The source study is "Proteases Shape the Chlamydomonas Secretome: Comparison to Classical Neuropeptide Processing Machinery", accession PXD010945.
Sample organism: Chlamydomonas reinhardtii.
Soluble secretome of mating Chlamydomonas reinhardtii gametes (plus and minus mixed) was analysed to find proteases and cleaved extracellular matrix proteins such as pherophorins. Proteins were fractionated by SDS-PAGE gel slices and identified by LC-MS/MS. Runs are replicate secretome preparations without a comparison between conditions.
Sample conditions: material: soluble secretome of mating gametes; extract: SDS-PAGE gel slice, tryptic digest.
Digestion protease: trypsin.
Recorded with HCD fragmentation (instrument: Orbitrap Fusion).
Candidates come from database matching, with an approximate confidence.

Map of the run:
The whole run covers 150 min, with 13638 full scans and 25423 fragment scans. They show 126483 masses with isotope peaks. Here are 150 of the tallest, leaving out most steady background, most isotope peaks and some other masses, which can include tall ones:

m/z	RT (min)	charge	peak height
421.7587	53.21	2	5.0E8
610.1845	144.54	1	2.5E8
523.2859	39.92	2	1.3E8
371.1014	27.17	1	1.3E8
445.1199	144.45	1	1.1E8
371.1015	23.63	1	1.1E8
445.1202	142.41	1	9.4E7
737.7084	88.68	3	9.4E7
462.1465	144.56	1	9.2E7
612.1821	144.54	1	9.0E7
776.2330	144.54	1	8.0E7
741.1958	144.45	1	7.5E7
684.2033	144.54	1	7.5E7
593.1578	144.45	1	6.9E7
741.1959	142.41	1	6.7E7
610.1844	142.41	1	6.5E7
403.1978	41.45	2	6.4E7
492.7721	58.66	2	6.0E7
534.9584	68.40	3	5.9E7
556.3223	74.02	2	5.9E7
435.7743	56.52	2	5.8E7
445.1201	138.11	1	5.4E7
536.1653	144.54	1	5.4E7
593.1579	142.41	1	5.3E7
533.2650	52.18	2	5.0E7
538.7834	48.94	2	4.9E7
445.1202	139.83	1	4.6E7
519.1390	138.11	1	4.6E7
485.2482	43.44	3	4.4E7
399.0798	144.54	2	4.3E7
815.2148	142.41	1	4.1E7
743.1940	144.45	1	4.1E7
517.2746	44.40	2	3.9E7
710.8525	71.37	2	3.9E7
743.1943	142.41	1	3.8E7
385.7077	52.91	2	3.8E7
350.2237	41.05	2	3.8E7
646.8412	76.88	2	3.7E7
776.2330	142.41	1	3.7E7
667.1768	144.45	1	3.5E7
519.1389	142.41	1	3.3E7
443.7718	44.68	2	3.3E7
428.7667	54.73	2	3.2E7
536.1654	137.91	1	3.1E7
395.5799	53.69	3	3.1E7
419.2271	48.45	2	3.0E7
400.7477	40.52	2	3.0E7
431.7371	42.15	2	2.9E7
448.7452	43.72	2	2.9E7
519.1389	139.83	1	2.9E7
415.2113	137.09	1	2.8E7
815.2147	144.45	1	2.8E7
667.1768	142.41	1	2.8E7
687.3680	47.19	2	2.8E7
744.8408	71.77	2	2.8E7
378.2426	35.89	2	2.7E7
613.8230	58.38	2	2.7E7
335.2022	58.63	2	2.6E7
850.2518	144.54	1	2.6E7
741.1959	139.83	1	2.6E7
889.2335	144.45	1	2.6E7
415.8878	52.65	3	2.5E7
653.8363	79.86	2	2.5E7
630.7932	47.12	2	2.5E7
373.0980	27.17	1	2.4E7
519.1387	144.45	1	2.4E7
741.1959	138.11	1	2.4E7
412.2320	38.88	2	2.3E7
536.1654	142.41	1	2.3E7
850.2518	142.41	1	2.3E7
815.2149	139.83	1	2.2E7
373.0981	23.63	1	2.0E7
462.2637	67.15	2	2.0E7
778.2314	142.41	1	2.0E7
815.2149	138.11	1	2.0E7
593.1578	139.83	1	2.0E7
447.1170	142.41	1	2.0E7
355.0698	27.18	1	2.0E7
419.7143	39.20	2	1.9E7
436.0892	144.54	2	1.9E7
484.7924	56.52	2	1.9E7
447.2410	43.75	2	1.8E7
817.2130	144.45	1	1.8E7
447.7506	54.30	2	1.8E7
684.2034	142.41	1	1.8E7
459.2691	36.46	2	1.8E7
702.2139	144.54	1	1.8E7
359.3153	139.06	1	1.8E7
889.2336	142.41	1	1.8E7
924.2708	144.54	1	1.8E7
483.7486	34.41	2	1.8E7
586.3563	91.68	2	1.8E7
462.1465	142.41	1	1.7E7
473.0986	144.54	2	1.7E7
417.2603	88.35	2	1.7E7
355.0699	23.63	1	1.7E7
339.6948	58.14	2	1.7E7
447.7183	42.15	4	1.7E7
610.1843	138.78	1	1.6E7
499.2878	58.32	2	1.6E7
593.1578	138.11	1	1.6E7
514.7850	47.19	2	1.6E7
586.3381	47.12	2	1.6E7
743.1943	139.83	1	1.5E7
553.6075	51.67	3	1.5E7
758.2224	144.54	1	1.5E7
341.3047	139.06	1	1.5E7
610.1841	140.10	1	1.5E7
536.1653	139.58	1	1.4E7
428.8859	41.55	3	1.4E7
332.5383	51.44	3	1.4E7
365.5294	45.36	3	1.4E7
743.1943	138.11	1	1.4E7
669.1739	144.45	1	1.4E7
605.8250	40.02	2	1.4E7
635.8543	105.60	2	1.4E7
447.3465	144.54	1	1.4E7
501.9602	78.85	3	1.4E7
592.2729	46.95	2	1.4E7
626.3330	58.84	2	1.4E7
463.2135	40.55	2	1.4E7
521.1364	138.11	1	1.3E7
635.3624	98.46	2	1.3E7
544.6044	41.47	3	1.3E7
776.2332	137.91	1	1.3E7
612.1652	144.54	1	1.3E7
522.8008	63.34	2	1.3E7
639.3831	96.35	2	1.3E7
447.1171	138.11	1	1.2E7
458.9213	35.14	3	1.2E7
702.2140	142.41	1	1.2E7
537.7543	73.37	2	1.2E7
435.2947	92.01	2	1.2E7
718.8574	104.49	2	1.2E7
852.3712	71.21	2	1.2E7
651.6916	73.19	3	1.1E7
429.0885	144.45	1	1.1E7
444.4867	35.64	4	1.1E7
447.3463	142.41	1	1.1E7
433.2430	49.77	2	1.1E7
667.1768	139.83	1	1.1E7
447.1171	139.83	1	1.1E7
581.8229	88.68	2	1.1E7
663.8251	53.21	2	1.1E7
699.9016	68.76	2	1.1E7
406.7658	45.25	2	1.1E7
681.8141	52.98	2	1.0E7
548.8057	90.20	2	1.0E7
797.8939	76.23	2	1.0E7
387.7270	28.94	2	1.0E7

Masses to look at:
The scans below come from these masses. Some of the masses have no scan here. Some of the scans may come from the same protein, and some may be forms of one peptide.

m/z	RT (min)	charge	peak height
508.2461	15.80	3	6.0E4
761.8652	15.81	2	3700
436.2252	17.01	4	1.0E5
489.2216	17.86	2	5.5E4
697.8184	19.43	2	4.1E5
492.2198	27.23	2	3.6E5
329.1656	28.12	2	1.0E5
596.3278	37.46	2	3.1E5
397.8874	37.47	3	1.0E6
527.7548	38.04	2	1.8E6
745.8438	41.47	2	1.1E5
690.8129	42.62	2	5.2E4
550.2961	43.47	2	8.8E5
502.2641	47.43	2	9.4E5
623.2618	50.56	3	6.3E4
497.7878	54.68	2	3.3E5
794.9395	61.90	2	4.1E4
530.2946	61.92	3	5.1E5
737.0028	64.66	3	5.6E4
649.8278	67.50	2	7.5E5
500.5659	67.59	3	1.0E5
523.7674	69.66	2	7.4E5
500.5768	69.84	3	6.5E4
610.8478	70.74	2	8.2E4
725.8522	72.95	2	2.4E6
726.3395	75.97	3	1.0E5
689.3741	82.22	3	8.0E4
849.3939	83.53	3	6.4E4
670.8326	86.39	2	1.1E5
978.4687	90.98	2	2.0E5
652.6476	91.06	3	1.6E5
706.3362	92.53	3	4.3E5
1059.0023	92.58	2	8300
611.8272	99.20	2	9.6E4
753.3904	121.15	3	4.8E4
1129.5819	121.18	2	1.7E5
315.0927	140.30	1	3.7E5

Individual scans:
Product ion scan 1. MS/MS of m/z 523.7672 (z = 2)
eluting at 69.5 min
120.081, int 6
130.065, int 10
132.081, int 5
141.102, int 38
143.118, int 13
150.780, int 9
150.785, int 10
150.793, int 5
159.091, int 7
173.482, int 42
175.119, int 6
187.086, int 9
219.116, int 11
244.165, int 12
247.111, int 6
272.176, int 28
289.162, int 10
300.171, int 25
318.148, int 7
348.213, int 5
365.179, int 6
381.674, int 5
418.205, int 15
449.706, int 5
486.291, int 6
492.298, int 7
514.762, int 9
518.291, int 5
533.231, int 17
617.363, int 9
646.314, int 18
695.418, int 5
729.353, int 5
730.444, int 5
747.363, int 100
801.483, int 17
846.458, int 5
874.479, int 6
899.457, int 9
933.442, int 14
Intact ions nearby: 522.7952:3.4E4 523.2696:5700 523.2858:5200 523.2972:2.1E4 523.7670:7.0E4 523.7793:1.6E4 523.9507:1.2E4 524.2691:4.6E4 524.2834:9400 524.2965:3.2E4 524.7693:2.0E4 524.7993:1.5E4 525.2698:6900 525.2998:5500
Candidate peptides:
  LWTLDENR (0.99)
Fragment ions: [(159.091, "immonium W"), (175.119, "y1"), (272.176, "a2"), (289.162, "y2"), (300.171, "b2"), (365.179, "y6-H2O 2+"), (418.205, "y3"), (514.762, "parent-H2O 2+"), (533.231, "y4"), (646.314, "y5"), (729.353, "y6-H2O"), (747.363, "y6"), (933.442, "y7")]

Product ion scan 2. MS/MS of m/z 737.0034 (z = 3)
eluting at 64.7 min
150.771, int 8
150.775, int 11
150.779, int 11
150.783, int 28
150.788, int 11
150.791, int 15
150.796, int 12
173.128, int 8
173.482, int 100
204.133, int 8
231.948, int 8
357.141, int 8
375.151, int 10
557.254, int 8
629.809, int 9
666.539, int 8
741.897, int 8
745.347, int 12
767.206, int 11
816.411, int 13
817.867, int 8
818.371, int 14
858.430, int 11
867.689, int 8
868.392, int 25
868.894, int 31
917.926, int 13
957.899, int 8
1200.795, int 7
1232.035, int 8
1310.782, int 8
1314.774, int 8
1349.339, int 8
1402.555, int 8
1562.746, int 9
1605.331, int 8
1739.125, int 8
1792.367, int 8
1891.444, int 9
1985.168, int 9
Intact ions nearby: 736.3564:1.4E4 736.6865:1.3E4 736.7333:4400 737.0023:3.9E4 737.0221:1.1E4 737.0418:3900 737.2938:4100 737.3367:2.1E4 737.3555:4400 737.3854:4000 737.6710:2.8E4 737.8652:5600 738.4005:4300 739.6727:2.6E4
Candidate peptides:
  TGSEVTVDM[Dioxidation]DANVLTDHSTGK (0.35)
  anything else (0.65)
Fragment ions: [(204.133, "y2"), (357.141, "b4-H2O"), (375.151, "b4"), (557.254, "b6-H2O"), (745.347, "y7"), (817.867, "y15 2+"), (818.371, "y15 2+ isotope"), (858.430, "y8"), (868.392, "y16 2+"), (868.894, "y16 2+ isotope"), (917.926, "y17 2+")]

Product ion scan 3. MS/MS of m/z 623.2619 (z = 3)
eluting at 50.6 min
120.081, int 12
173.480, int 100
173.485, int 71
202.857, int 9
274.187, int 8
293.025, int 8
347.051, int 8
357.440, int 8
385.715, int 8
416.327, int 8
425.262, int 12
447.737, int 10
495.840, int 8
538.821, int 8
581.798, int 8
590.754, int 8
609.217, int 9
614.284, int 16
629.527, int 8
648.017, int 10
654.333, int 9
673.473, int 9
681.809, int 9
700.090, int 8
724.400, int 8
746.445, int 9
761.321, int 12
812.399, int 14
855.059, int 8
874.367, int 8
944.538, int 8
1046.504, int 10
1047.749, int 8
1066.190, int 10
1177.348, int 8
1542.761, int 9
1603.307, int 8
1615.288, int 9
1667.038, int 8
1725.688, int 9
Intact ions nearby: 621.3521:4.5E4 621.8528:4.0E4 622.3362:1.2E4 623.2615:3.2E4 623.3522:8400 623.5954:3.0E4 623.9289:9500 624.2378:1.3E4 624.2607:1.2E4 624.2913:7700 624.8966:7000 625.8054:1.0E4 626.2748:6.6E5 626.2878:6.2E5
Candidate peptides:
  C[Carbamidomethyl]SVC[Carbamidomethyl]GEESFGTGGDHIR (0.90)
Fragment ions: [(120.081, "immonium F"), (425.262, "y3"), (654.333, "y6"), (761.321, "y14 2+"), (812.399, "y8"), (1046.504, "y10")]

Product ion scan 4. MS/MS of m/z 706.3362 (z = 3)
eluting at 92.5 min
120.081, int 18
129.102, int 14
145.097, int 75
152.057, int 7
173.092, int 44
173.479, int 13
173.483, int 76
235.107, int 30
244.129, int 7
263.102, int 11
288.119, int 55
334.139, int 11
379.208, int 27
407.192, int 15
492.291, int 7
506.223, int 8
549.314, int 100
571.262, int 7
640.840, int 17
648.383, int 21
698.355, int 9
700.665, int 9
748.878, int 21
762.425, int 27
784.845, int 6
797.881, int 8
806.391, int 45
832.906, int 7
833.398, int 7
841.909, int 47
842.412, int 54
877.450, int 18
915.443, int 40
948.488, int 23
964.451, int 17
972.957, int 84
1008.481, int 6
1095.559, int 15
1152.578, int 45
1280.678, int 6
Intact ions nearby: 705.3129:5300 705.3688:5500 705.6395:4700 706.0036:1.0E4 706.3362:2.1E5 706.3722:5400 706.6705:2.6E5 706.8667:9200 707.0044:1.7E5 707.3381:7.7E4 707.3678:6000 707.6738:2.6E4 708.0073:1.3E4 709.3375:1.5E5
Candidate peptides:
  TADFADTDKGFADNVGIGFR (0.99)
Fragment ions: [(120.081, "immonium F"), (145.097, "a2"), (173.092, "b2"), (235.107, "internal DF-CO"), (244.129, "internal DK"), (263.102, "internal DF"), (288.119, "b3"), (334.139, "internal ADF"), (379.208, "y3"), (492.291, "y4"), (506.223, "b5"), (549.314, "y5"), (640.840, "y12 2+"), (648.383, "y6"), (698.355, "y13 2+"), (700.665, "parent-NH3 3+"), (748.878, "y14 2+"), (762.425, "y7"), (784.845, "b15 2+"), (797.881, "y15-NH3 2+"), (806.391, "y15 2+"), (832.906, "y16-H2O 2+"), (833.398, "y16-NH3 2+"), (841.909, "y16 2+"), (842.412, "y16 2+ isotope"), (877.450, "y8"), (915.443, "y17 2+"), (948.488, "y9"), (964.451, "y18-NH3 2+"), (972.957, "y18 2+"), (1008.481, "y19 2+"), (1095.559, "y10"), (1152.578, "y11"), (1280.678, "y12")]

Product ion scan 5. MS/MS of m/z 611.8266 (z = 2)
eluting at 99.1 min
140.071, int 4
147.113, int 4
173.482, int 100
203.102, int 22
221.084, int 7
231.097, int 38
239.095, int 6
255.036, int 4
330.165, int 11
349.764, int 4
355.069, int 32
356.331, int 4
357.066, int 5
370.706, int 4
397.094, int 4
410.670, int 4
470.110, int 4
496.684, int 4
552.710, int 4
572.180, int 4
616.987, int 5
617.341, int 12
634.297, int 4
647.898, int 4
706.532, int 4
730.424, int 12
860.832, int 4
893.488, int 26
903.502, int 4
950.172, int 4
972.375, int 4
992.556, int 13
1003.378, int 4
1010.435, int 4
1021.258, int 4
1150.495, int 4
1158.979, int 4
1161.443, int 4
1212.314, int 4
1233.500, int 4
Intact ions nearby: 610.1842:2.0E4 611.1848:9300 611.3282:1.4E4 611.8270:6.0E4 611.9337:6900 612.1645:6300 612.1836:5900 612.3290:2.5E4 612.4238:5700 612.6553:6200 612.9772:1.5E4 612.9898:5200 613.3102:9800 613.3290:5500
Candidate peptides:
  TEVYIGNWLK (0.99)
Fragment ions: [(147.113, "y1"), (203.102, "a2"), (231.097, "b2"), (330.165, "b3"), (617.341, "y5"), (730.424, "y6"), (893.488, "y7"), (992.556, "y8")]

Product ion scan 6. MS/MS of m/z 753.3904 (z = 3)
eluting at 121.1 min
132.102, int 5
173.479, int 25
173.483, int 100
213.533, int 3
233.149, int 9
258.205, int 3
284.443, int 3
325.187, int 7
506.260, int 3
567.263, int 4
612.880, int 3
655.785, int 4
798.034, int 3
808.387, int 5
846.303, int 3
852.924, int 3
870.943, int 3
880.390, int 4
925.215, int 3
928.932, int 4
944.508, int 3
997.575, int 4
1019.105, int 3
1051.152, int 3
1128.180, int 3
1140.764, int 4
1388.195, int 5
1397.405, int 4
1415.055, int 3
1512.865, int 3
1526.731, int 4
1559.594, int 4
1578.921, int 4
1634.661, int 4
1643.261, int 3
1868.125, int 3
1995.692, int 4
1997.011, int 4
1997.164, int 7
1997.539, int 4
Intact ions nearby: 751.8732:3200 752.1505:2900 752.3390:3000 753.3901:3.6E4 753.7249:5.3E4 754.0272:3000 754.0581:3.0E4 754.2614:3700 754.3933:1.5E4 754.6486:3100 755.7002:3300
Candidate peptides:
  VATAYPDLIGEDPSNALANLTL (0.60)
  anything else (0.40)
Fragment ions: [(132.102, "y1"), (233.149, "y2"), (325.187, "b4-H2O"), (506.260, "b5"), (944.508, "b9"), (1526.731, "b15-NH3")]

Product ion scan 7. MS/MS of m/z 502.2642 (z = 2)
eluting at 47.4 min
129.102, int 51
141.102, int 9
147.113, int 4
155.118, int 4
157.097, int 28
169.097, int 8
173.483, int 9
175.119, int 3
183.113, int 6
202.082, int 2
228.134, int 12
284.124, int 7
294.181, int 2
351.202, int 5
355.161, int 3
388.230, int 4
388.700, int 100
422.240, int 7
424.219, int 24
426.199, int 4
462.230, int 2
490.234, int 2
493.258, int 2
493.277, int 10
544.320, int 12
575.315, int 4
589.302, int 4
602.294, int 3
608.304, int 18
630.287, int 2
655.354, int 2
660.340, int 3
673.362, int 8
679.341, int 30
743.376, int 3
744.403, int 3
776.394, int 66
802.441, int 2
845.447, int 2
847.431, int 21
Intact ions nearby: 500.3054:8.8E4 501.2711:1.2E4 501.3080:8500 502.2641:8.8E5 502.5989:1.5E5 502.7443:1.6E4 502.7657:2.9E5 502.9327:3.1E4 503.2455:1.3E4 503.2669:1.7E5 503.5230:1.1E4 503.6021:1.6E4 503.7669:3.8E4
Candidate peptides:
  GVAPADAAGFK (0.99)
Fragment ions: [(129.102, "a2"), (141.102, "internal AP-CO"), (147.113, "y1"), (157.097, "b2"), (169.097, "internal AP"), (228.134, "b3"), (284.124, "internal PAD"), (294.181, "y2"), (351.202, "y3"), (355.161, "internal APAD"), (388.700, "y8 2+"), (422.240, "y4"), (424.219, "y9 2+"), (426.199, "internal PADAA"), (493.258, "parent-H2O 2+"), (493.277, "y5"), (608.304, "y6"), (679.341, "y7"), (776.394, "y8"), (847.431, "y9")]
Likely interfering peptide: KMTEVATAEGVNVR, charge 3, m/z 502.26; its peaks: y1 175.119, y3 388.230, b4 490.234, y5 544.320, b5 589.302, b6 660.340, y6 673.362, y7 744.403, y8 845.447

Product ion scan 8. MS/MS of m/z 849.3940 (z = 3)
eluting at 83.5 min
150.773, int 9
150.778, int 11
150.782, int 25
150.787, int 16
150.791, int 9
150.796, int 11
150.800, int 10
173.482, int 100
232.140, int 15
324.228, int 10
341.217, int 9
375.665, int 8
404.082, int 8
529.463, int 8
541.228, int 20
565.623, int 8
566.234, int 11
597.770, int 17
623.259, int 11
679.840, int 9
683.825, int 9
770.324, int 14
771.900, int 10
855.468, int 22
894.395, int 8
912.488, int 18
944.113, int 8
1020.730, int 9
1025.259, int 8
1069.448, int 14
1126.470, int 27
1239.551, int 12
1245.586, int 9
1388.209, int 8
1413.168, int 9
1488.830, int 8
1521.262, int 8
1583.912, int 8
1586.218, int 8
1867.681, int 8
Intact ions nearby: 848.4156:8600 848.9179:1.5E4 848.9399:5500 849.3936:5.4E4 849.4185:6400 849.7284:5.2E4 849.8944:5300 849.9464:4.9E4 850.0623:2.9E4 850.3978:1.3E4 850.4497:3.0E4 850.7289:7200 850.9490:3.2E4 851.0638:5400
Candidate peptides:
  EGEM[Oxidation]KTEYPIIIGGQNFGC[Carbamidomethyl]GSSR (0.90)
Fragment ions: [(324.228, "internal PII"), (541.228, "b9 2+"), (566.234, "y5"), (597.770, "b10 2+"), (623.259, "y6"), (770.324, "y7"), (1069.448, "y10"), (1126.470, "y11"), (1239.551, "y12")]
Likely interfering peptide: VGLALADM[Oxidation]GPGGDVVVGR, charge 2, m/z 849.95; its peaks: y2 232.140, b4 341.217, y9 855.468, y10 912.488, y13 1245.586

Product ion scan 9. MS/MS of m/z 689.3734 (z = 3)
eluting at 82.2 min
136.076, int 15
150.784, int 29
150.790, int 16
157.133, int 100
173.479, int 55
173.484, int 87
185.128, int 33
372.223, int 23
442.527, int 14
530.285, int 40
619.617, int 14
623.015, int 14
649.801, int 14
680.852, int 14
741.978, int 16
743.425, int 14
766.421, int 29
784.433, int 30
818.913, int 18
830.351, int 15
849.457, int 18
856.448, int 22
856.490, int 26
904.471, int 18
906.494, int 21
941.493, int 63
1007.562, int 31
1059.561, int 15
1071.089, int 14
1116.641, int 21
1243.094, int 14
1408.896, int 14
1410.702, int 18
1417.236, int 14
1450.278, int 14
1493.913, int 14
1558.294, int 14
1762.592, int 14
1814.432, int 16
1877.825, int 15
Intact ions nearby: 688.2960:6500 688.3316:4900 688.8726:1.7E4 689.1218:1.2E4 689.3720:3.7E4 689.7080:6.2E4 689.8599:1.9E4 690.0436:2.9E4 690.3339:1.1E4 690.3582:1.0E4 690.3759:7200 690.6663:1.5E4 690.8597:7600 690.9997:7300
Candidate peptides:
  ALGQESNIHFIGPVGTGAAVK (0.60)
  anything else (0.40)
Fragment ions: [(157.133, "a2"), (185.128, "b2"), (784.433, "y16 2+"), (856.490, "y10"), (904.471, "y18-NH3 2+"), (941.493, "y19 2+"), (1116.641, "y12")]

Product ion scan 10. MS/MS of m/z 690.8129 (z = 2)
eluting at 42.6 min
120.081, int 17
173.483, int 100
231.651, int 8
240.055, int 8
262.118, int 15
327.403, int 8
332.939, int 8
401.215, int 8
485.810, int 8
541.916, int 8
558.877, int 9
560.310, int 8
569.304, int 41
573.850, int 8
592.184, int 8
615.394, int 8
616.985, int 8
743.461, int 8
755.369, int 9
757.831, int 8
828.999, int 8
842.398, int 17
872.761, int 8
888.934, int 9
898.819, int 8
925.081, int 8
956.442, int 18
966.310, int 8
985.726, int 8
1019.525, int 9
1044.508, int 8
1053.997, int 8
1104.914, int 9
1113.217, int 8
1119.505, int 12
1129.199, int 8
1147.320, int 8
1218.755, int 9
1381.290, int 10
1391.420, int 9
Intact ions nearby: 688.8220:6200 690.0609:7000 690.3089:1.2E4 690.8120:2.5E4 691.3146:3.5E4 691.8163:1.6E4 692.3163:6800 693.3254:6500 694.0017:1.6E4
Candidate peptides:
  FNYNSGEPAPER (0.99)
Fragment ions: [(120.081, "immonium F"), (262.118, "b2"), (401.215, "y3"), (569.304, "y5"), (755.369, "y7"), (842.398, "y8"), (956.442, "y9"), (1119.505, "y10")]

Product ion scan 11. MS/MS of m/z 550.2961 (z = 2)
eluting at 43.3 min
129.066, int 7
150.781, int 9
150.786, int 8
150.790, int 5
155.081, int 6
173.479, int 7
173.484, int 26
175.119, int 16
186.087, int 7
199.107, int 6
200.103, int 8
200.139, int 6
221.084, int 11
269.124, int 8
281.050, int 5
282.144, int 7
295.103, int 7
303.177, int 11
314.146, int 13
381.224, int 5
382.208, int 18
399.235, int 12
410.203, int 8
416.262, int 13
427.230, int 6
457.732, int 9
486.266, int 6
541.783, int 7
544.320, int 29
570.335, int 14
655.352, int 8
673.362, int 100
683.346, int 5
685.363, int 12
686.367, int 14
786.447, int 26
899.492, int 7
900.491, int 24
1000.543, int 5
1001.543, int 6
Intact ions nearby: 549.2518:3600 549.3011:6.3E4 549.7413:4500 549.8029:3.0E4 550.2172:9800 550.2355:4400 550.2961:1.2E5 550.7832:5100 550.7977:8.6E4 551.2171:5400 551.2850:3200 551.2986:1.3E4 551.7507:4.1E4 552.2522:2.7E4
Candidate peptides:
  AGANIEQLQR (0.99)
Fragment ions: [(129.066, "b2"), (175.119, "y1"), (186.087, "internal AN"), (200.103, "b3"), (303.177, "y2"), (314.146, "b4"), (399.235, "y3-NH3"), (410.203, "b5-NH3"), (416.262, "y3"), (427.230, "b5"), (486.266, "y8 2+"), (541.783, "parent-NH3 2+"), (544.320, "y4"), (655.352, "y5-H2O"), (673.362, "y5"), (786.447, "y6"), (900.491, "y7")]

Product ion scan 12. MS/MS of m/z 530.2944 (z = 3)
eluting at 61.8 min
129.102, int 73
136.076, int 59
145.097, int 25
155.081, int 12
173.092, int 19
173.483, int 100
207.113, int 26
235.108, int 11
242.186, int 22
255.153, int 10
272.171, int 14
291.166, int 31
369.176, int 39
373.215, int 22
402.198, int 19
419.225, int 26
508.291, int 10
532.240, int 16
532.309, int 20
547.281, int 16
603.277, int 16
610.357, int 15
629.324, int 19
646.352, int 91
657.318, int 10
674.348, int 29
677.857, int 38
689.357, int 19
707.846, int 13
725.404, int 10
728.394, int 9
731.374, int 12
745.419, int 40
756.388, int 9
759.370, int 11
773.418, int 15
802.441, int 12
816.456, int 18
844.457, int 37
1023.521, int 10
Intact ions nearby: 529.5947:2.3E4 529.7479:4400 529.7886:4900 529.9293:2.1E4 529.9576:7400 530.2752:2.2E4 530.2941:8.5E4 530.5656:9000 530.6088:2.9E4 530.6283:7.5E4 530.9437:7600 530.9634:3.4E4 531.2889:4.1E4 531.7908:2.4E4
Candidate peptides:
  LKPGVDYAVNLQSGK (0.99)
Fragment ions: [(129.102, "y1-H2O"), (136.076, "immonium Y"), (155.081, "internal PG"), (207.113, "internal YA-CO"), (235.108, "internal YA"), (242.186, "b2"), (291.166, "y3"), (369.176, "internal PGVD"), (373.215, "y7 2+"), (402.198, "y4-NH3"), (419.225, "y4"), (532.240, "internal PGVDY"), (532.309, "y5"), (603.277, "internal PGVDYA"), (610.357, "b6"), (629.324, "y6-NH3"), (646.352, "y6"), (674.348, "y13 2+"), (728.394, "y7-NH3"), (745.419, "y7"), (756.388, "b7-NH3"), (773.418, "b7"), (816.456, "y8"), (844.457, "b8")]

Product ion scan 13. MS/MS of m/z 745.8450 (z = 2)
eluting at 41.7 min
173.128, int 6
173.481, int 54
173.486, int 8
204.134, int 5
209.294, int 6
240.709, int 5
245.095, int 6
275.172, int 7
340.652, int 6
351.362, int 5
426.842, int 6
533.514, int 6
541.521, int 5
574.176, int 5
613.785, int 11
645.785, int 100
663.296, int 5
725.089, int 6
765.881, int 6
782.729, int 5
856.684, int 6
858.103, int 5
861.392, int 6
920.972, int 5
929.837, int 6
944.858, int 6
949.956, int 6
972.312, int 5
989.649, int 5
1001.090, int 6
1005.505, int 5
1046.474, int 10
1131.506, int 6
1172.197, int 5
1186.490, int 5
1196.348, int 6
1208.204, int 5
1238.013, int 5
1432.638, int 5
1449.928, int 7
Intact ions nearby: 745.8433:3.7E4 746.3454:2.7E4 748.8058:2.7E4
Candidate peptides:
  SLPM[Oxidation]NAEQEAEAGK (0.90)
Fragment ions: [(173.128, "a2"), (204.134, "y2"), (275.172, "y3"), (613.785, "y12-CH4SO 2+"), (645.785, "y12 2+"), (861.392, "y8"), (1046.474, "y10")]

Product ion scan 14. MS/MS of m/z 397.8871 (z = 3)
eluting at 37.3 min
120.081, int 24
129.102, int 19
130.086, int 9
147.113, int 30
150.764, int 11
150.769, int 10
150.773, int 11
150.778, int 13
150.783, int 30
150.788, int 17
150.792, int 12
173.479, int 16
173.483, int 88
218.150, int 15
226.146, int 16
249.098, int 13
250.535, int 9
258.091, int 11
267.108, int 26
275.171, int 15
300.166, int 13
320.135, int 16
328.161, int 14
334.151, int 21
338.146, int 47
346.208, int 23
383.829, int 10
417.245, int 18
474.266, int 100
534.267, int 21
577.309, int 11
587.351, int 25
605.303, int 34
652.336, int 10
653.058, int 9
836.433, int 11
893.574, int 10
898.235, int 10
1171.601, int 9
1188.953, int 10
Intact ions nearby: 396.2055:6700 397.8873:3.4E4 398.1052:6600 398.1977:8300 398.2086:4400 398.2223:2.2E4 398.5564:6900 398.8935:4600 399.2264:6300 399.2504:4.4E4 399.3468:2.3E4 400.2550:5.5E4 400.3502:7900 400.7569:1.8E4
Candidate peptides:
  EHAPVALGAAGAK (0.99)
Fragment ions: [(129.102, "y1-H2O"), (130.086, "y1-NH3"), (147.113, "y1"), (218.150, "y2"), (249.098, "b2-H2O"), (267.108, "b2"), (275.171, "y3"), (320.135, "b3-H2O"), (338.146, "b3"), (346.208, "y4"), (417.245, "y5"), (474.266, "y6"), (534.267, "b5"), (577.309, "a6"), (587.351, "y7"), (605.303, "b6")]

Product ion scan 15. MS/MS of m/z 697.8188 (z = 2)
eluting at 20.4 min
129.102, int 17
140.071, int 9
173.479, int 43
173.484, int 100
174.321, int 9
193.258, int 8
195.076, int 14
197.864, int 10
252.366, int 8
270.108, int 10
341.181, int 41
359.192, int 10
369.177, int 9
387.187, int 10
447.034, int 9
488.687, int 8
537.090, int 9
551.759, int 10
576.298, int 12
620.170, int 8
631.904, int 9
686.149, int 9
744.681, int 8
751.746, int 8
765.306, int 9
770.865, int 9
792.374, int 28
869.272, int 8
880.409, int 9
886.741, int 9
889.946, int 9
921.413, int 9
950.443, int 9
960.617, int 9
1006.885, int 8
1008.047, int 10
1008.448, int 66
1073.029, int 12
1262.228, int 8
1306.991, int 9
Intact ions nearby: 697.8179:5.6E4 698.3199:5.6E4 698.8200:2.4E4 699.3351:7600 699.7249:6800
Candidate peptides:
  ETGVSESETAQEK (0.90)
Fragment ions: [(129.102, "y1-H2O"), (270.108, "b3-H2O"), (359.192, "a4"), (369.177, "b4-H2O"), (387.187, "b4"), (576.298, "y5"), (792.374, "y7"), (921.413, "y8"), (1008.448, "y9")]

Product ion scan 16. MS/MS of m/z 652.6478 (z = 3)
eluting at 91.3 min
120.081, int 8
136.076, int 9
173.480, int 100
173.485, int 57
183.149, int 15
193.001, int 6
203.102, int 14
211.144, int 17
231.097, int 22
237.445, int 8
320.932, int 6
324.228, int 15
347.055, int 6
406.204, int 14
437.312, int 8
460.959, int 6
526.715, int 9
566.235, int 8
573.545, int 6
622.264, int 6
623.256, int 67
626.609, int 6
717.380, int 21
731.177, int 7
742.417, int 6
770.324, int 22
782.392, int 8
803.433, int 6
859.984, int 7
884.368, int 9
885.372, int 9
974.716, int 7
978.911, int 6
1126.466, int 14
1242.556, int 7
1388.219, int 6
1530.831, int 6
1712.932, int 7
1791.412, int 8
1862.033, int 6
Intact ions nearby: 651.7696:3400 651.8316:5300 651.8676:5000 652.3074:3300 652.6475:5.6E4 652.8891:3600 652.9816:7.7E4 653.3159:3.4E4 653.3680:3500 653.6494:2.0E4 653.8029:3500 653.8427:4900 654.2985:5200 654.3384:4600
Relative to scan 8, the neutral mass is about 590.24 Da lighter. The peaks in common include scan 8's y5, y6, y7 and y11.
Candidate peptides:
  TEYPIIIGGQNFGC[Carbamidomethyl]GSSR (0.90)
Fragment ions: [(120.081, "immonium F"), (136.076, "immonium Y"), (203.102, "a2"), (231.097, "b2"), (324.228, "internal PII"), (406.204, "y4"), (437.312, "internal PIII"), (526.715, "y10-NH3 2+"), (566.235, "y5"), (623.256, "y6"), (717.380, "b6"), (770.324, "y7"), (884.368, "y8"), (885.372, "y8 isotope"), (1126.466, "y11")]

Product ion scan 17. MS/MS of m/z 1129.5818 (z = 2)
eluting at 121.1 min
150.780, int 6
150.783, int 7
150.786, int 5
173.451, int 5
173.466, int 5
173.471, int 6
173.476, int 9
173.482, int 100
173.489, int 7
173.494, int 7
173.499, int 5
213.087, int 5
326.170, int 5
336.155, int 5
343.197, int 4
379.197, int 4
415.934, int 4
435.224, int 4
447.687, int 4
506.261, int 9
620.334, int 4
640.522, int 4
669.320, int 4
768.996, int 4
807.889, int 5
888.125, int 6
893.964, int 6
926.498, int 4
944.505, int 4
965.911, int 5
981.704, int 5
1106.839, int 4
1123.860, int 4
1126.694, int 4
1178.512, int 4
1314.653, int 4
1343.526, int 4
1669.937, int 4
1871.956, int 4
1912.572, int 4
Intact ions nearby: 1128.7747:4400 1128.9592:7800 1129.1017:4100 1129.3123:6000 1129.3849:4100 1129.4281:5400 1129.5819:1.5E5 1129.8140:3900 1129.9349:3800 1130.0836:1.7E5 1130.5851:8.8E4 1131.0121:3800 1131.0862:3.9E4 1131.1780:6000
Candidate peptides:
  VATAYPDLIGEDPSNALANLTL (0.60)
  anything else (0.40)
Fragment ions: [(343.197, "b4"), (506.261, "b5"), (926.498, "b9-H2O"), (944.505, "b9"), (1314.653, "y13")]

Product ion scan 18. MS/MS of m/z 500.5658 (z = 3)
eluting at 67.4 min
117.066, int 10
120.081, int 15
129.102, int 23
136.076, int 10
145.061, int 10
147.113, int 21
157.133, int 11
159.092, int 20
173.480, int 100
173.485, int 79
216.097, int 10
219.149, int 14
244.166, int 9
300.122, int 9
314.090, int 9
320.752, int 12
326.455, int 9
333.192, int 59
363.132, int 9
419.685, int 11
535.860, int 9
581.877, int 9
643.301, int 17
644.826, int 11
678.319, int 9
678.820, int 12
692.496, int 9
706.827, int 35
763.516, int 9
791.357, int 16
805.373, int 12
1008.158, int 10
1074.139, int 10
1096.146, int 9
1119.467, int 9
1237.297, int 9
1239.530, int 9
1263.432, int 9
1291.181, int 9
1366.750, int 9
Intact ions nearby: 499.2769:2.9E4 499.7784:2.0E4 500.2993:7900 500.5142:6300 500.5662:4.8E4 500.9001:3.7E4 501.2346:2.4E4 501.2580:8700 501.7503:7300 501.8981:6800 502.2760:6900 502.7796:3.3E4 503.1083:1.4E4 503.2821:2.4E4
Candidate peptides:
  SGAM[Oxidation]FAKDDLDWK (0.99)
Fragment ions: [(117.066, "a2"), (120.081, "immonium F"), (129.102, "y1-H2O"), (145.061, "b2"), (147.113, "y1"), (159.092, "immonium W"), (216.097, "b3"), (333.192, "y2"), (363.132, "b4"), (678.319, "y11 2+"), (678.820, "y11 2+ isotope"), (706.827, "y12 2+"), (791.357, "y6")]

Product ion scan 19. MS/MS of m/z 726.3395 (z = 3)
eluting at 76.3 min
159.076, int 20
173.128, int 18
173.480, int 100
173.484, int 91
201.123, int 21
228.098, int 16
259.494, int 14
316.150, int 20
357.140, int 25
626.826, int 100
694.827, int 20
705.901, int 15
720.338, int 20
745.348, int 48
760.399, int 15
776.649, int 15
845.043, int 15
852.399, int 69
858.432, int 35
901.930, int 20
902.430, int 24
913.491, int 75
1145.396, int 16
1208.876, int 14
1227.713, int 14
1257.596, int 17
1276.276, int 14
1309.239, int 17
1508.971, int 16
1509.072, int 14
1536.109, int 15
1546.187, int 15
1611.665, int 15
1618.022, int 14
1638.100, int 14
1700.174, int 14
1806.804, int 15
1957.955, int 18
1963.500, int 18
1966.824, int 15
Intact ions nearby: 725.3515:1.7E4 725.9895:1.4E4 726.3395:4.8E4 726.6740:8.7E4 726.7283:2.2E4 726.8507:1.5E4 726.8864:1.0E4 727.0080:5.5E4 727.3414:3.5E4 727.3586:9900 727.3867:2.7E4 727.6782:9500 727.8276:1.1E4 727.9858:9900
Candidate peptides:
  TGSEVTVDMDANVLTDHSTGK (0.90)
Fragment ions: [(159.076, "b2"), (228.098, "b3-H2O"), (316.150, "internal SEV"), (357.140, "b4-H2O"), (694.827, "y13 2+"), (720.338, "parent-H2O 3+"), (745.348, "y7"), (852.399, "y16 2+"), (858.432, "y8"), (901.930, "y17 2+"), (902.430, "y17 2+ isotope"), (1257.596, "y12")]

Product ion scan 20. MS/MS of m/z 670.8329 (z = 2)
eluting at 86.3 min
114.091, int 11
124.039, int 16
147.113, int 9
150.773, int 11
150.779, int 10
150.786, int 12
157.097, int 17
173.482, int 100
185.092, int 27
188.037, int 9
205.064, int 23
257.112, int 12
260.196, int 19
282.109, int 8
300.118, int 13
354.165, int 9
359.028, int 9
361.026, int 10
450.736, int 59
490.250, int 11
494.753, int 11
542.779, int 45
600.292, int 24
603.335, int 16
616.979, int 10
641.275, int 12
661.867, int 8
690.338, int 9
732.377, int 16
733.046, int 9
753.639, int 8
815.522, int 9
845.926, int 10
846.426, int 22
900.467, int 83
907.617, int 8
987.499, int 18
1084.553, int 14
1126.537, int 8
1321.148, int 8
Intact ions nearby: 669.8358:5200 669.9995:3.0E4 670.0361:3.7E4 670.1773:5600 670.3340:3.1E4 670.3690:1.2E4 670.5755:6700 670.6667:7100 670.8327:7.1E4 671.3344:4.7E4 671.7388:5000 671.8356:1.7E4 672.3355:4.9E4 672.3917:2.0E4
Candidate peptides:
  [Acetyl]-VDPSPAELDDIK (0.99)
Fragment ions: [(114.091, "a1"), (147.113, "y1"), (157.097, "internal PS-CO"), (185.092, "internal PS"), (257.112, "b2"), (260.196, "y2"), (282.109, "internal DPS-H2O"), (300.118, "internal DPS"), (354.165, "b3"), (450.736, "y8 2+"), (490.250, "y4"), (542.779, "y10 2+"), (600.292, "y11 2+"), (603.335, "y5"), (641.275, "internal PAELDD"), (732.377, "y6"), (900.467, "y8"), (987.499, "y9"), (1084.553, "y10")]

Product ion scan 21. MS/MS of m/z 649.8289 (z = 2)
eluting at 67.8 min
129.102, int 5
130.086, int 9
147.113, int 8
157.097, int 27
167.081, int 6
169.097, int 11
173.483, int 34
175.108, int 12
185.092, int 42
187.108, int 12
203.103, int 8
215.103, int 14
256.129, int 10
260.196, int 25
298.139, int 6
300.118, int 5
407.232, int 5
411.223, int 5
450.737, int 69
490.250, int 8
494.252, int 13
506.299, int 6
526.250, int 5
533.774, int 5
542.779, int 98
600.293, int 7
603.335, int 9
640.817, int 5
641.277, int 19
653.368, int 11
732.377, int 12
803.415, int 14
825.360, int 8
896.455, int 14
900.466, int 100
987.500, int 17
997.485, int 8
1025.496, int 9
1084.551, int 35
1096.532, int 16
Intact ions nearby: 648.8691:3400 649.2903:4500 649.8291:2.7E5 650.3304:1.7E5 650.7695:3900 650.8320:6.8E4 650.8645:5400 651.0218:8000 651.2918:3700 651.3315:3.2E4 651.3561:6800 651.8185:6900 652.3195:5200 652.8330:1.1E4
Compared with scan 20, the neutral mass is about 42.01 Da lighter. Shared peaks include that scan's y5, y6, y8, y8 2+, y9, y10, y10 2+ and y11 2+. Moved by the same mass: that scan's b2 to 215.103.
Candidate peptides:
  VDPSPAELDDIK (0.99)
Fragment ions: [(129.102, "y1-H2O"), (130.086, "y1-NH3"), (147.113, "y1"), (157.097, "internal PS-CO"), (167.081, "internal PS-H2O"), (169.097, "internal PA"), (185.092, "internal PS"), (187.108, "a2"), (215.103, "b2"), (256.129, "internal SPA"), (260.196, "y2"), (298.139, "internal PAE"), (300.118, "internal DPS"), (411.223, "internal PAEL"), (450.737, "y8 2+"), (490.250, "y4"), (494.252, "y9 2+"), (526.250, "internal PAELD"), (533.774, "y10-H2O 2+"), (542.779, "y10 2+"), (600.293, "y11 2+"), (603.335, "y5"), (640.817, "parent-H2O 2+"), (641.277, "internal PAELDD"), (732.377, "y6"), (803.415, "y7"), (900.466, "y8"), (987.500, "y9"), (1084.551, "y10")]
Likely interfering peptide: TTAENEFVM[Oxidation]LK, charge 2, m/z 649.82; its peaks: b2 203.103, y3 407.232, y4 506.299, y5 653.368, y7 896.455, y8 1025.496, y9 1096.532

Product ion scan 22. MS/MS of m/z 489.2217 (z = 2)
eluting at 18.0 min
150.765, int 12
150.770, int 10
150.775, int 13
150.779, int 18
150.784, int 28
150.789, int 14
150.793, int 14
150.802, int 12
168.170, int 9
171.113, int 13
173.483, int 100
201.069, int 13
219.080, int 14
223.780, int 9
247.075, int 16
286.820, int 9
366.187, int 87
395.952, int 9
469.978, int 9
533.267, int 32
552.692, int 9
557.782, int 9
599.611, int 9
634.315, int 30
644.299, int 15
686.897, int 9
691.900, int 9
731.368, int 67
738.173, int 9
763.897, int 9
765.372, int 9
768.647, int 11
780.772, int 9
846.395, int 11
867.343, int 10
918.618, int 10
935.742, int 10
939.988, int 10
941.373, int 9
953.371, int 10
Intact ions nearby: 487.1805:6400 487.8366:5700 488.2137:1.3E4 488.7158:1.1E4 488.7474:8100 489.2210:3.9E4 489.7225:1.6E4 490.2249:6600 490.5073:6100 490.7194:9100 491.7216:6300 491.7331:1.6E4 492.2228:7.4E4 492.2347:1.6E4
Candidate peptides:
  MDPTTQER (0.99)
Fragment ions: [(219.080, "a2"), (247.075, "b2"), (366.187, "y6 2+"), (533.267, "y4"), (634.315, "y5"), (731.368, "y6"), (846.395, "y7")]

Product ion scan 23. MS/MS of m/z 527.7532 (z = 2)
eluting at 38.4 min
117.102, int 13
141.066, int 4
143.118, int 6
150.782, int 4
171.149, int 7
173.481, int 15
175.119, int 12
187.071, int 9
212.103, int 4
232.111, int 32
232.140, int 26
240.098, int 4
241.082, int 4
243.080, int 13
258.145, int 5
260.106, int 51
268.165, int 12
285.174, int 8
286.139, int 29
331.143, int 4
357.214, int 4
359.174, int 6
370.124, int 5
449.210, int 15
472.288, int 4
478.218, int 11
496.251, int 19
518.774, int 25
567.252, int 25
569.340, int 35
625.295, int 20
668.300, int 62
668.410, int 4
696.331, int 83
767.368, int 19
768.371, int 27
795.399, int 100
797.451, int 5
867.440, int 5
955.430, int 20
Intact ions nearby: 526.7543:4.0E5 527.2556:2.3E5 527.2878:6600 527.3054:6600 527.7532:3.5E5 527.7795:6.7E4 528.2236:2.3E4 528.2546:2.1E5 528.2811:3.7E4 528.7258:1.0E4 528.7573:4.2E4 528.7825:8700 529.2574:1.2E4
Candidate peptides:
  VC[Carbamidomethyl]VAESYAR (0.99)
Fragment ions: [(175.119, "y1"), (232.111, "a2"), (260.106, "b2"), (331.143, "internal C[Carbamidomethyl]VA"), (359.174, "b3"), (478.218, "y8 2+"), (496.251, "y4"), (625.295, "y5"), (696.331, "y6"), (795.399, "y7"), (955.430, "y8")]
Likely interfering peptide: ADVVTGYDGR, charge 2, m/z 526.75; its peaks: b2 187.071, y2 232.140, b3 286.139, y5 567.252, y6 668.300, y7 767.368

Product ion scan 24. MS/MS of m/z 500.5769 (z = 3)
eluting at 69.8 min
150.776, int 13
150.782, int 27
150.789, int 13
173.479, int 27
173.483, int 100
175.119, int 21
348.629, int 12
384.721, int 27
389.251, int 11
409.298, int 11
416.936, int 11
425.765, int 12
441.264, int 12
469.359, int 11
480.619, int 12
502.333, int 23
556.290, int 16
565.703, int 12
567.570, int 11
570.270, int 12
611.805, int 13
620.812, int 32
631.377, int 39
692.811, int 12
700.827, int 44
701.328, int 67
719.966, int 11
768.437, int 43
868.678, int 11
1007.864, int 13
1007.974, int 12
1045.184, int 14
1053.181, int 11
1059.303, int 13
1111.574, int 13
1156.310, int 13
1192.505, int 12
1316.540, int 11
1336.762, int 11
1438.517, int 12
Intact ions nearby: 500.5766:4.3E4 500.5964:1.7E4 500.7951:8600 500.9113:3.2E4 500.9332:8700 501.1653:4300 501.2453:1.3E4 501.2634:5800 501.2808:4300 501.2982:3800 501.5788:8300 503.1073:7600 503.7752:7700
Candidate peptides:
  VC[Carbamidomethyl]EDDLHELTLR (0.99)
Fragment ions: [(175.119, "y1"), (384.721, "y6 2+"), (389.251, "y3"), (441.264, "y7 2+"), (502.333, "y4"), (556.290, "y9 2+"), (611.805, "y10-H2O 2+"), (620.812, "y10 2+"), (631.377, "y5"), (700.827, "y11 2+"), (701.328, "y11 2+ isotope"), (768.437, "y6"), (1111.574, "y9")]

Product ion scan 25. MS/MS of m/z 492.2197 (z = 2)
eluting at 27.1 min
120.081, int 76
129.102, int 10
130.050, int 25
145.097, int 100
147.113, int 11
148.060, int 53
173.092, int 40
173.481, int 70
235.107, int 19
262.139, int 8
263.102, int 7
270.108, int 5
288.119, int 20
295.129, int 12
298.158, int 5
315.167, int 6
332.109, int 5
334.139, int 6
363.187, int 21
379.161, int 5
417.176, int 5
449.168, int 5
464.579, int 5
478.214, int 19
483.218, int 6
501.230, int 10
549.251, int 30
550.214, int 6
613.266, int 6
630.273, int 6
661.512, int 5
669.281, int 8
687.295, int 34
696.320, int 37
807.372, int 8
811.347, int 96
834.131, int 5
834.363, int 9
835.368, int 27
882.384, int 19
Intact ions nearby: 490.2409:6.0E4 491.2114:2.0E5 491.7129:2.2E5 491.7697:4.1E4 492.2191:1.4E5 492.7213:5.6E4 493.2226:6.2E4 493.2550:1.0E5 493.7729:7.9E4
Relative to scan 4, this peptide measures about 1133.56 Da lighter. The peaks in common include that scan's b2 and b3. Moved by the same mass: scan 4's y12 to 147.113 (y1 here).
Candidate peptides:
  TADFADTDK (0.99)
Fragment ions: [(120.081, "immonium F"), (129.102, "y1-H2O"), (145.097, "a2"), (147.113, "y1"), (173.092, "b2"), (235.107, "internal DF-CO"), (262.139, "y2"), (263.102, "internal DF"), (270.108, "b3-H2O"), (288.119, "b3"), (332.109, "internal DTD"), (334.139, "internal ADF"), (363.187, "y3"), (417.176, "b4-H2O"), (449.168, "internal DFAD"), (478.214, "y4"), (483.218, "parent-H2O 2+"), (549.251, "y5"), (696.320, "y6"), (811.347, "y7"), (882.384, "y8")]
Likely interfering peptide: KADGEEGFE, charge 2, m/z 491.21; its peaks: y1 148.060, y2 295.129, b3 315.167, b5 501.230, b6 630.273, b7 687.295, b8 834.363

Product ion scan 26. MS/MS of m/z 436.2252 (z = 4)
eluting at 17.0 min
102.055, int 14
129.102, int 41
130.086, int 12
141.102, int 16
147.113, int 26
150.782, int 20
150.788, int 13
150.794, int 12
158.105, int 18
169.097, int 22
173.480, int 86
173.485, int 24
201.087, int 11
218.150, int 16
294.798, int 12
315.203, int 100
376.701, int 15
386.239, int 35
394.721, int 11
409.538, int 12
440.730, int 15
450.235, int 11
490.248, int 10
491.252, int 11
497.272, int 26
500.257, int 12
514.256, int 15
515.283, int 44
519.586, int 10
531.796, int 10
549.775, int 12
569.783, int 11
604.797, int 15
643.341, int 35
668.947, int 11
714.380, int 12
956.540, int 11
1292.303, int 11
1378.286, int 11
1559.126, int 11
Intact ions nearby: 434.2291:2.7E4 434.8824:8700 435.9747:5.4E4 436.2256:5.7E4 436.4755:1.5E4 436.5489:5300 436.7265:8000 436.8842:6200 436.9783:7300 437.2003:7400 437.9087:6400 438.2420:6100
Candidate peptides:
  EADQLLAATWADAPAAK (0.85)
  KDEKPATQEAGAEAPAK selected as M+1 (0.05)
  EADQLLAATWADAAPAK (0.05)
Fragment ions (best match): [(102.055, "a1"), (129.102, "y1-H2O"), (130.086, "y1-NH3"), (147.113, "y1"), (201.087, "b2"), (218.150, "y2"), (386.239, "y4"), (643.341, "y7")]

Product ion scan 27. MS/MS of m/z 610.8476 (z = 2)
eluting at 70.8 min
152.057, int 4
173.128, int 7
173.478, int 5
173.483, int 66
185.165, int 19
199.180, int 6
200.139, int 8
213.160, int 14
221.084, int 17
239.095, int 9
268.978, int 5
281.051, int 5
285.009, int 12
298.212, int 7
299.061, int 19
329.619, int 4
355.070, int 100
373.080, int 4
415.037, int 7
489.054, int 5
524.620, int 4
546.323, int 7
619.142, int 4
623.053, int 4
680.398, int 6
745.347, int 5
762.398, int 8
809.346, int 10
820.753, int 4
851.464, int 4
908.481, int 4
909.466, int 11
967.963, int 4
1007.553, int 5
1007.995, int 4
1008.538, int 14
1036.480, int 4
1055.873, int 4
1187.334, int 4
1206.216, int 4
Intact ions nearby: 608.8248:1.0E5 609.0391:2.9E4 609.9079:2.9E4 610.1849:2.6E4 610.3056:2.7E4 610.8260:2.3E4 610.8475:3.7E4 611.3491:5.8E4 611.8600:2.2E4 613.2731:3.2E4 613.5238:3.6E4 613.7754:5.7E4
Candidate peptides:
  IVVFTN[Deamidated]QGTIK (0.75)
  anything else (0.25)
Fragment ions: [(185.165, "a2"), (213.160, "b2"), (546.323, "y5"), (762.398, "y7"), (909.466, "y8"), (1008.538, "y9")]

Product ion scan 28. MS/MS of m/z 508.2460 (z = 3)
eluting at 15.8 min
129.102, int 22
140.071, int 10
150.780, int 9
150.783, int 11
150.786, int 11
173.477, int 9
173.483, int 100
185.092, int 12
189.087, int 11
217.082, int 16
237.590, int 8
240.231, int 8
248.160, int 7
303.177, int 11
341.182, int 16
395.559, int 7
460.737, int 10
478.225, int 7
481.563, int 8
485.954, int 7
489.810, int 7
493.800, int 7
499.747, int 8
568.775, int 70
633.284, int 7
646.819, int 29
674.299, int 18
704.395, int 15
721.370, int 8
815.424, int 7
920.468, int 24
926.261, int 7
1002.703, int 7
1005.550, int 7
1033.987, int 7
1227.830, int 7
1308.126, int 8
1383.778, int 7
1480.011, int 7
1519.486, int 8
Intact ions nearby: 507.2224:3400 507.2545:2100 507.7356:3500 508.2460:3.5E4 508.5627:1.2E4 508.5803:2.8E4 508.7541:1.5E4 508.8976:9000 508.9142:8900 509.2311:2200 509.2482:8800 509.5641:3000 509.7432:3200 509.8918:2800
Candidate peptides:
  ETGVSESETAQEKK (0.90)
Fragment ions: [(129.102, "y1-H2O"), (460.737, "y8 2+"), (568.775, "y10 2+"), (646.819, "y12 2+"), (704.395, "y6"), (815.424, "y7-H2O"), (920.468, "y8")]

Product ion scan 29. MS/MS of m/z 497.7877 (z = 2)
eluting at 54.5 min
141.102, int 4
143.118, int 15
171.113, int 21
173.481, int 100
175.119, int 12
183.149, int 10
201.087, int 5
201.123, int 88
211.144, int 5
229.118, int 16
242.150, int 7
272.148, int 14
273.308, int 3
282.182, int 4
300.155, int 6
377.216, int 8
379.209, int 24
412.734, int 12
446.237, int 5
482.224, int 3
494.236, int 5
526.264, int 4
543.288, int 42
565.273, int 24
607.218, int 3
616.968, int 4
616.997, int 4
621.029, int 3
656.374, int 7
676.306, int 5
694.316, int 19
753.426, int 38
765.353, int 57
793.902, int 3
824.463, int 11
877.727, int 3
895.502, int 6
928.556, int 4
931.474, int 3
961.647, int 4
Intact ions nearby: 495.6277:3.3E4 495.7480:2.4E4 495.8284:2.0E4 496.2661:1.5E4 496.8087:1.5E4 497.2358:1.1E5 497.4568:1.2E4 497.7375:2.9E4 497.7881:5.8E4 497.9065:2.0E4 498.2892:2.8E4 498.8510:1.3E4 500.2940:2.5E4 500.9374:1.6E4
Candidate peptides:
  VAAPLPGVDR (0.99)
Fragment ions: [(143.118, "a2"), (171.113, "b2"), (175.119, "y1"), (242.150, "b3"), (272.148, "y5 2+"), (282.182, "internal APL"), (377.216, "y7 2+"), (412.734, "y8 2+"), (446.237, "y4"), (526.264, "y5-NH3"), (543.288, "y5"), (656.374, "y6"), (753.426, "y7"), (824.463, "y8"), (895.502, "y9")]
Likely interfering peptide: DIAEADFGR, charge 2, m/z 497.24; its peaks: b2 229.118, b3 300.155, y3 379.209, y4 494.236, y5 565.273, y6 694.316, y7 765.353

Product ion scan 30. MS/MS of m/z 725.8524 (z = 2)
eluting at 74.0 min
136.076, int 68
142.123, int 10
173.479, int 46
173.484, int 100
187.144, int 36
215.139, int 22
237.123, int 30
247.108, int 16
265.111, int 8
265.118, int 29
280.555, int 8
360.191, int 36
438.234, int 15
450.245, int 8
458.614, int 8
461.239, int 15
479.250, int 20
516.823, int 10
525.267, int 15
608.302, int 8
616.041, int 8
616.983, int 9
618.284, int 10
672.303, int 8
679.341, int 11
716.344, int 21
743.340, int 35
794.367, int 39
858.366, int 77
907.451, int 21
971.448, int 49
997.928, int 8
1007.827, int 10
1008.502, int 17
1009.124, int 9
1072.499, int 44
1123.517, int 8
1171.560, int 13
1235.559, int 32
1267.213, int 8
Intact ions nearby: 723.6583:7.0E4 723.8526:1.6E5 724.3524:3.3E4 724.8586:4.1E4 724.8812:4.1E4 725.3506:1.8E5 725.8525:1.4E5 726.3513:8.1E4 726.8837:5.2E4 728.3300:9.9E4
Candidate peptides: none found
Several fragments fit a peptide of similar m/z: LTYTLDAM[Oxidation]SGSFK, charge 2, m/z 725.35; its peaks: b2 215.139, y4 438.234, b4 479.250, y5 525.267, y6 672.303, y7 743.340, y8 858.366, y9 971.448, y10 1072.499, y11 1235.559

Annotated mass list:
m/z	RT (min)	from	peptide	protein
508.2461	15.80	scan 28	ETGVSESETAQEKK	EndoU domain-containing protein (A8IUR4)
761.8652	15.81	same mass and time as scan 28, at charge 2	ETGVSESETAQEKK	EndoU domain-containing protein (A8IUR4)
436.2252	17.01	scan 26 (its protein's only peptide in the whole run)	EADQLLAATWADAPAAK	ubiquitinyl hydrolase 1 (A0A2K3D485) (rests on one peptide)
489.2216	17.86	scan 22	MDPTTQER	K Homology domain-containing protein (A8J3F8)
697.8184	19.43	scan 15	ETGVSESETAQEK	EndoU domain-containing protein (A8IUR4)
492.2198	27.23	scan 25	TADFADTDK	Crossover junction endonuclease MUS81-like HHH domain-containing protein (A0A2K3DDZ0)
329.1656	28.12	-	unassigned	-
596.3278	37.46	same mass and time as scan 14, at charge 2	EHAPVALGAAGAK	LEU1Sp
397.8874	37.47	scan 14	EHAPVALGAAGAK	LEU1Sp
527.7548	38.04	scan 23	VC[Carbamidomethyl]VAESYAR	LEU1Sp
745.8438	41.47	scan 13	SLPM[Oxidation]NAEQEAEAGK	PPIase cyclophilin-type domain-containing protein (A0A2K3DQD9)
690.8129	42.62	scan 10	FNYNSGEPAPER	phosphoglucomutase (alpha-D-glucose-1,6-bisphosphate-dependent) (A8J8Z1)
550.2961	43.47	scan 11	AGANIEQLQR	K Homology domain-containing protein (A8J3F8)
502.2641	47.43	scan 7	GVAPADAAGFK	EndoU domain-containing protein (A8IUR4)
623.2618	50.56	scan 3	C[Carbamidomethyl]SVC[Carbamidomethyl]GEESFGTGGDHIR	phosphoglucomutase (alpha-D-glucose-1,6-bisphosphate-dependent) (A8J8Z1)
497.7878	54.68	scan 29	VAAPLPGVDR	NADP-dependent oxidoreductase domain-containing protein (A0A2K3CNV0)
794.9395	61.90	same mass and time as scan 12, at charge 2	LKPGVDYAVNLQSGK	EndoU domain-containing protein (A8IUR4)
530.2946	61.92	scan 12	LKPGVDYAVNLQSGK	EndoU domain-containing protein (A8IUR4)
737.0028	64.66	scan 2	TGSEVTVDM[Dioxidation]DANVLTDHSTGK (only a guess)	LEU1Sp, if the peptide is right
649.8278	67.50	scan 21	VDPSPAELDDIK	EndoU domain-containing protein (A8IUR4)
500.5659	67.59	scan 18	SGAM[Oxidation]FAKDDLDWK	Crossover junction endonuclease MUS81-like HHH domain-containing protein (A0A2K3DDZ0)
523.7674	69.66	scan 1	LWTLDENR	EndoU domain-containing protein (A8IUR4)
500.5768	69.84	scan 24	VC[Carbamidomethyl]EDDLHELTLR	PPIase cyclophilin-type domain-containing protein (A0A2K3DQD9)
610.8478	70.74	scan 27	IVVFTN[Deamidated]QGTIK (uncertain)	Crossover junction endonuclease MUS81-like HHH domain-containing protein (A0A2K3DDZ0), if the peptide is right
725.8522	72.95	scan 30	unassigned	-
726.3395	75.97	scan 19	TGSEVTVDMDANVLTDHSTGK	LEU1Sp
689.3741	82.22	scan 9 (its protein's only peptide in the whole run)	ALGQESNIHFIGPVGTGAAVK (uncertain)	Uncharacterized protein (A0A2K3CUU1), if the peptide is right (rests on one peptide)
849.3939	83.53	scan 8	EGEM[Oxidation]KTEYPIIIGGQNFGC[Carbamidomethyl]GSSR	LEU1Sp
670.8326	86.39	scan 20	[Acetyl]-VDPSPAELDDIK	EndoU domain-containing protein (A8IUR4)
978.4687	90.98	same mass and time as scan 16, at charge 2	TEYPIIIGGQNFGC[Carbamidomethyl]GSSR	LEU1Sp
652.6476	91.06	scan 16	TEYPIIIGGQNFGC[Carbamidomethyl]GSSR	LEU1Sp
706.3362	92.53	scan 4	TADFADTDKGFADNVGIGFR	Crossover junction endonuclease MUS81-like HHH domain-containing protein (A0A2K3DDZ0)
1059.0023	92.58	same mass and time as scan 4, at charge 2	TADFADTDKGFADNVGIGFR	Crossover junction endonuclease MUS81-like HHH domain-containing protein (A0A2K3DDZ0)
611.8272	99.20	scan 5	TEVYIGNWLK	NADP-dependent oxidoreductase domain-containing protein (A0A2K3CNV0)
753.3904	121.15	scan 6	VATAYPDLIGEDPSNALANLTL (uncertain)	EndoU domain-containing protein (A8IUR4), if the peptide is right
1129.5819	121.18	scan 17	VATAYPDLIGEDPSNALANLTL (uncertain)	EndoU domain-containing protein (A8IUR4), if the peptide is right
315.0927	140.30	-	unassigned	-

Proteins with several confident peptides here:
- Scans 1, 7, 12, 15, 20, 21 and 28: 6 peptides of EndoU domain-containing protein (CHLRE_14g631900v5, A8IUR4). These scans cover residues 2-13, 19-41, 81-94 and 120-130 of its 292 residues. Scans 6 and 17 may belong here too.
- Scans 3 and 10: 2 peptides of phosphoglucomutase (alpha-D-glucose-1,6-bisphosphate-dependent) (CHLRE_06g278210v5, A8J8Z1). These scans cover residues 172-183 and 405-421 of its 600 residues.
- Scans 4, 18 and 25: 3 peptides of Crossover junction endonuclease MUS81-like HHH domain-containing protein (CHLRE_09g388726v5, A0A2K3DDZ0). These scans cover residues 98-110 and 213-232 of its 370 residues. Scan 27 may belong here too.
- Scans 5 and 29: 2 peptides of NADP-dependent oxidoreductase domain-containing protein (CHLRE_17g699900v5, A0A2K3CNV0). These scans cover residues 68-77 and 91-100 of its 367 residues.
- Scans 8, 14, 16, 19 and 23: 5 peptides of 3-isopropylmalate dehydratase (LEU1Sp, A8HYG8). These scans cover residues 91-135 and 162-182 of its 214 residues. Scan 2 may belong here too.
- Scans 11 and 22: 2 peptides of K Homology domain-containing protein (CHLRE_16g672750v5, A8J3F8). These scans cover residues 61-70 and 292-299 of its 338 residues.
- Scans 13 and 24: 2 peptides of PPIase cyclophilin-type domain-containing protein (CHLRE_06g292500v5, A0A2K3DQD9). These scans cover residues 89-102 and 244-255 of its 273 residues.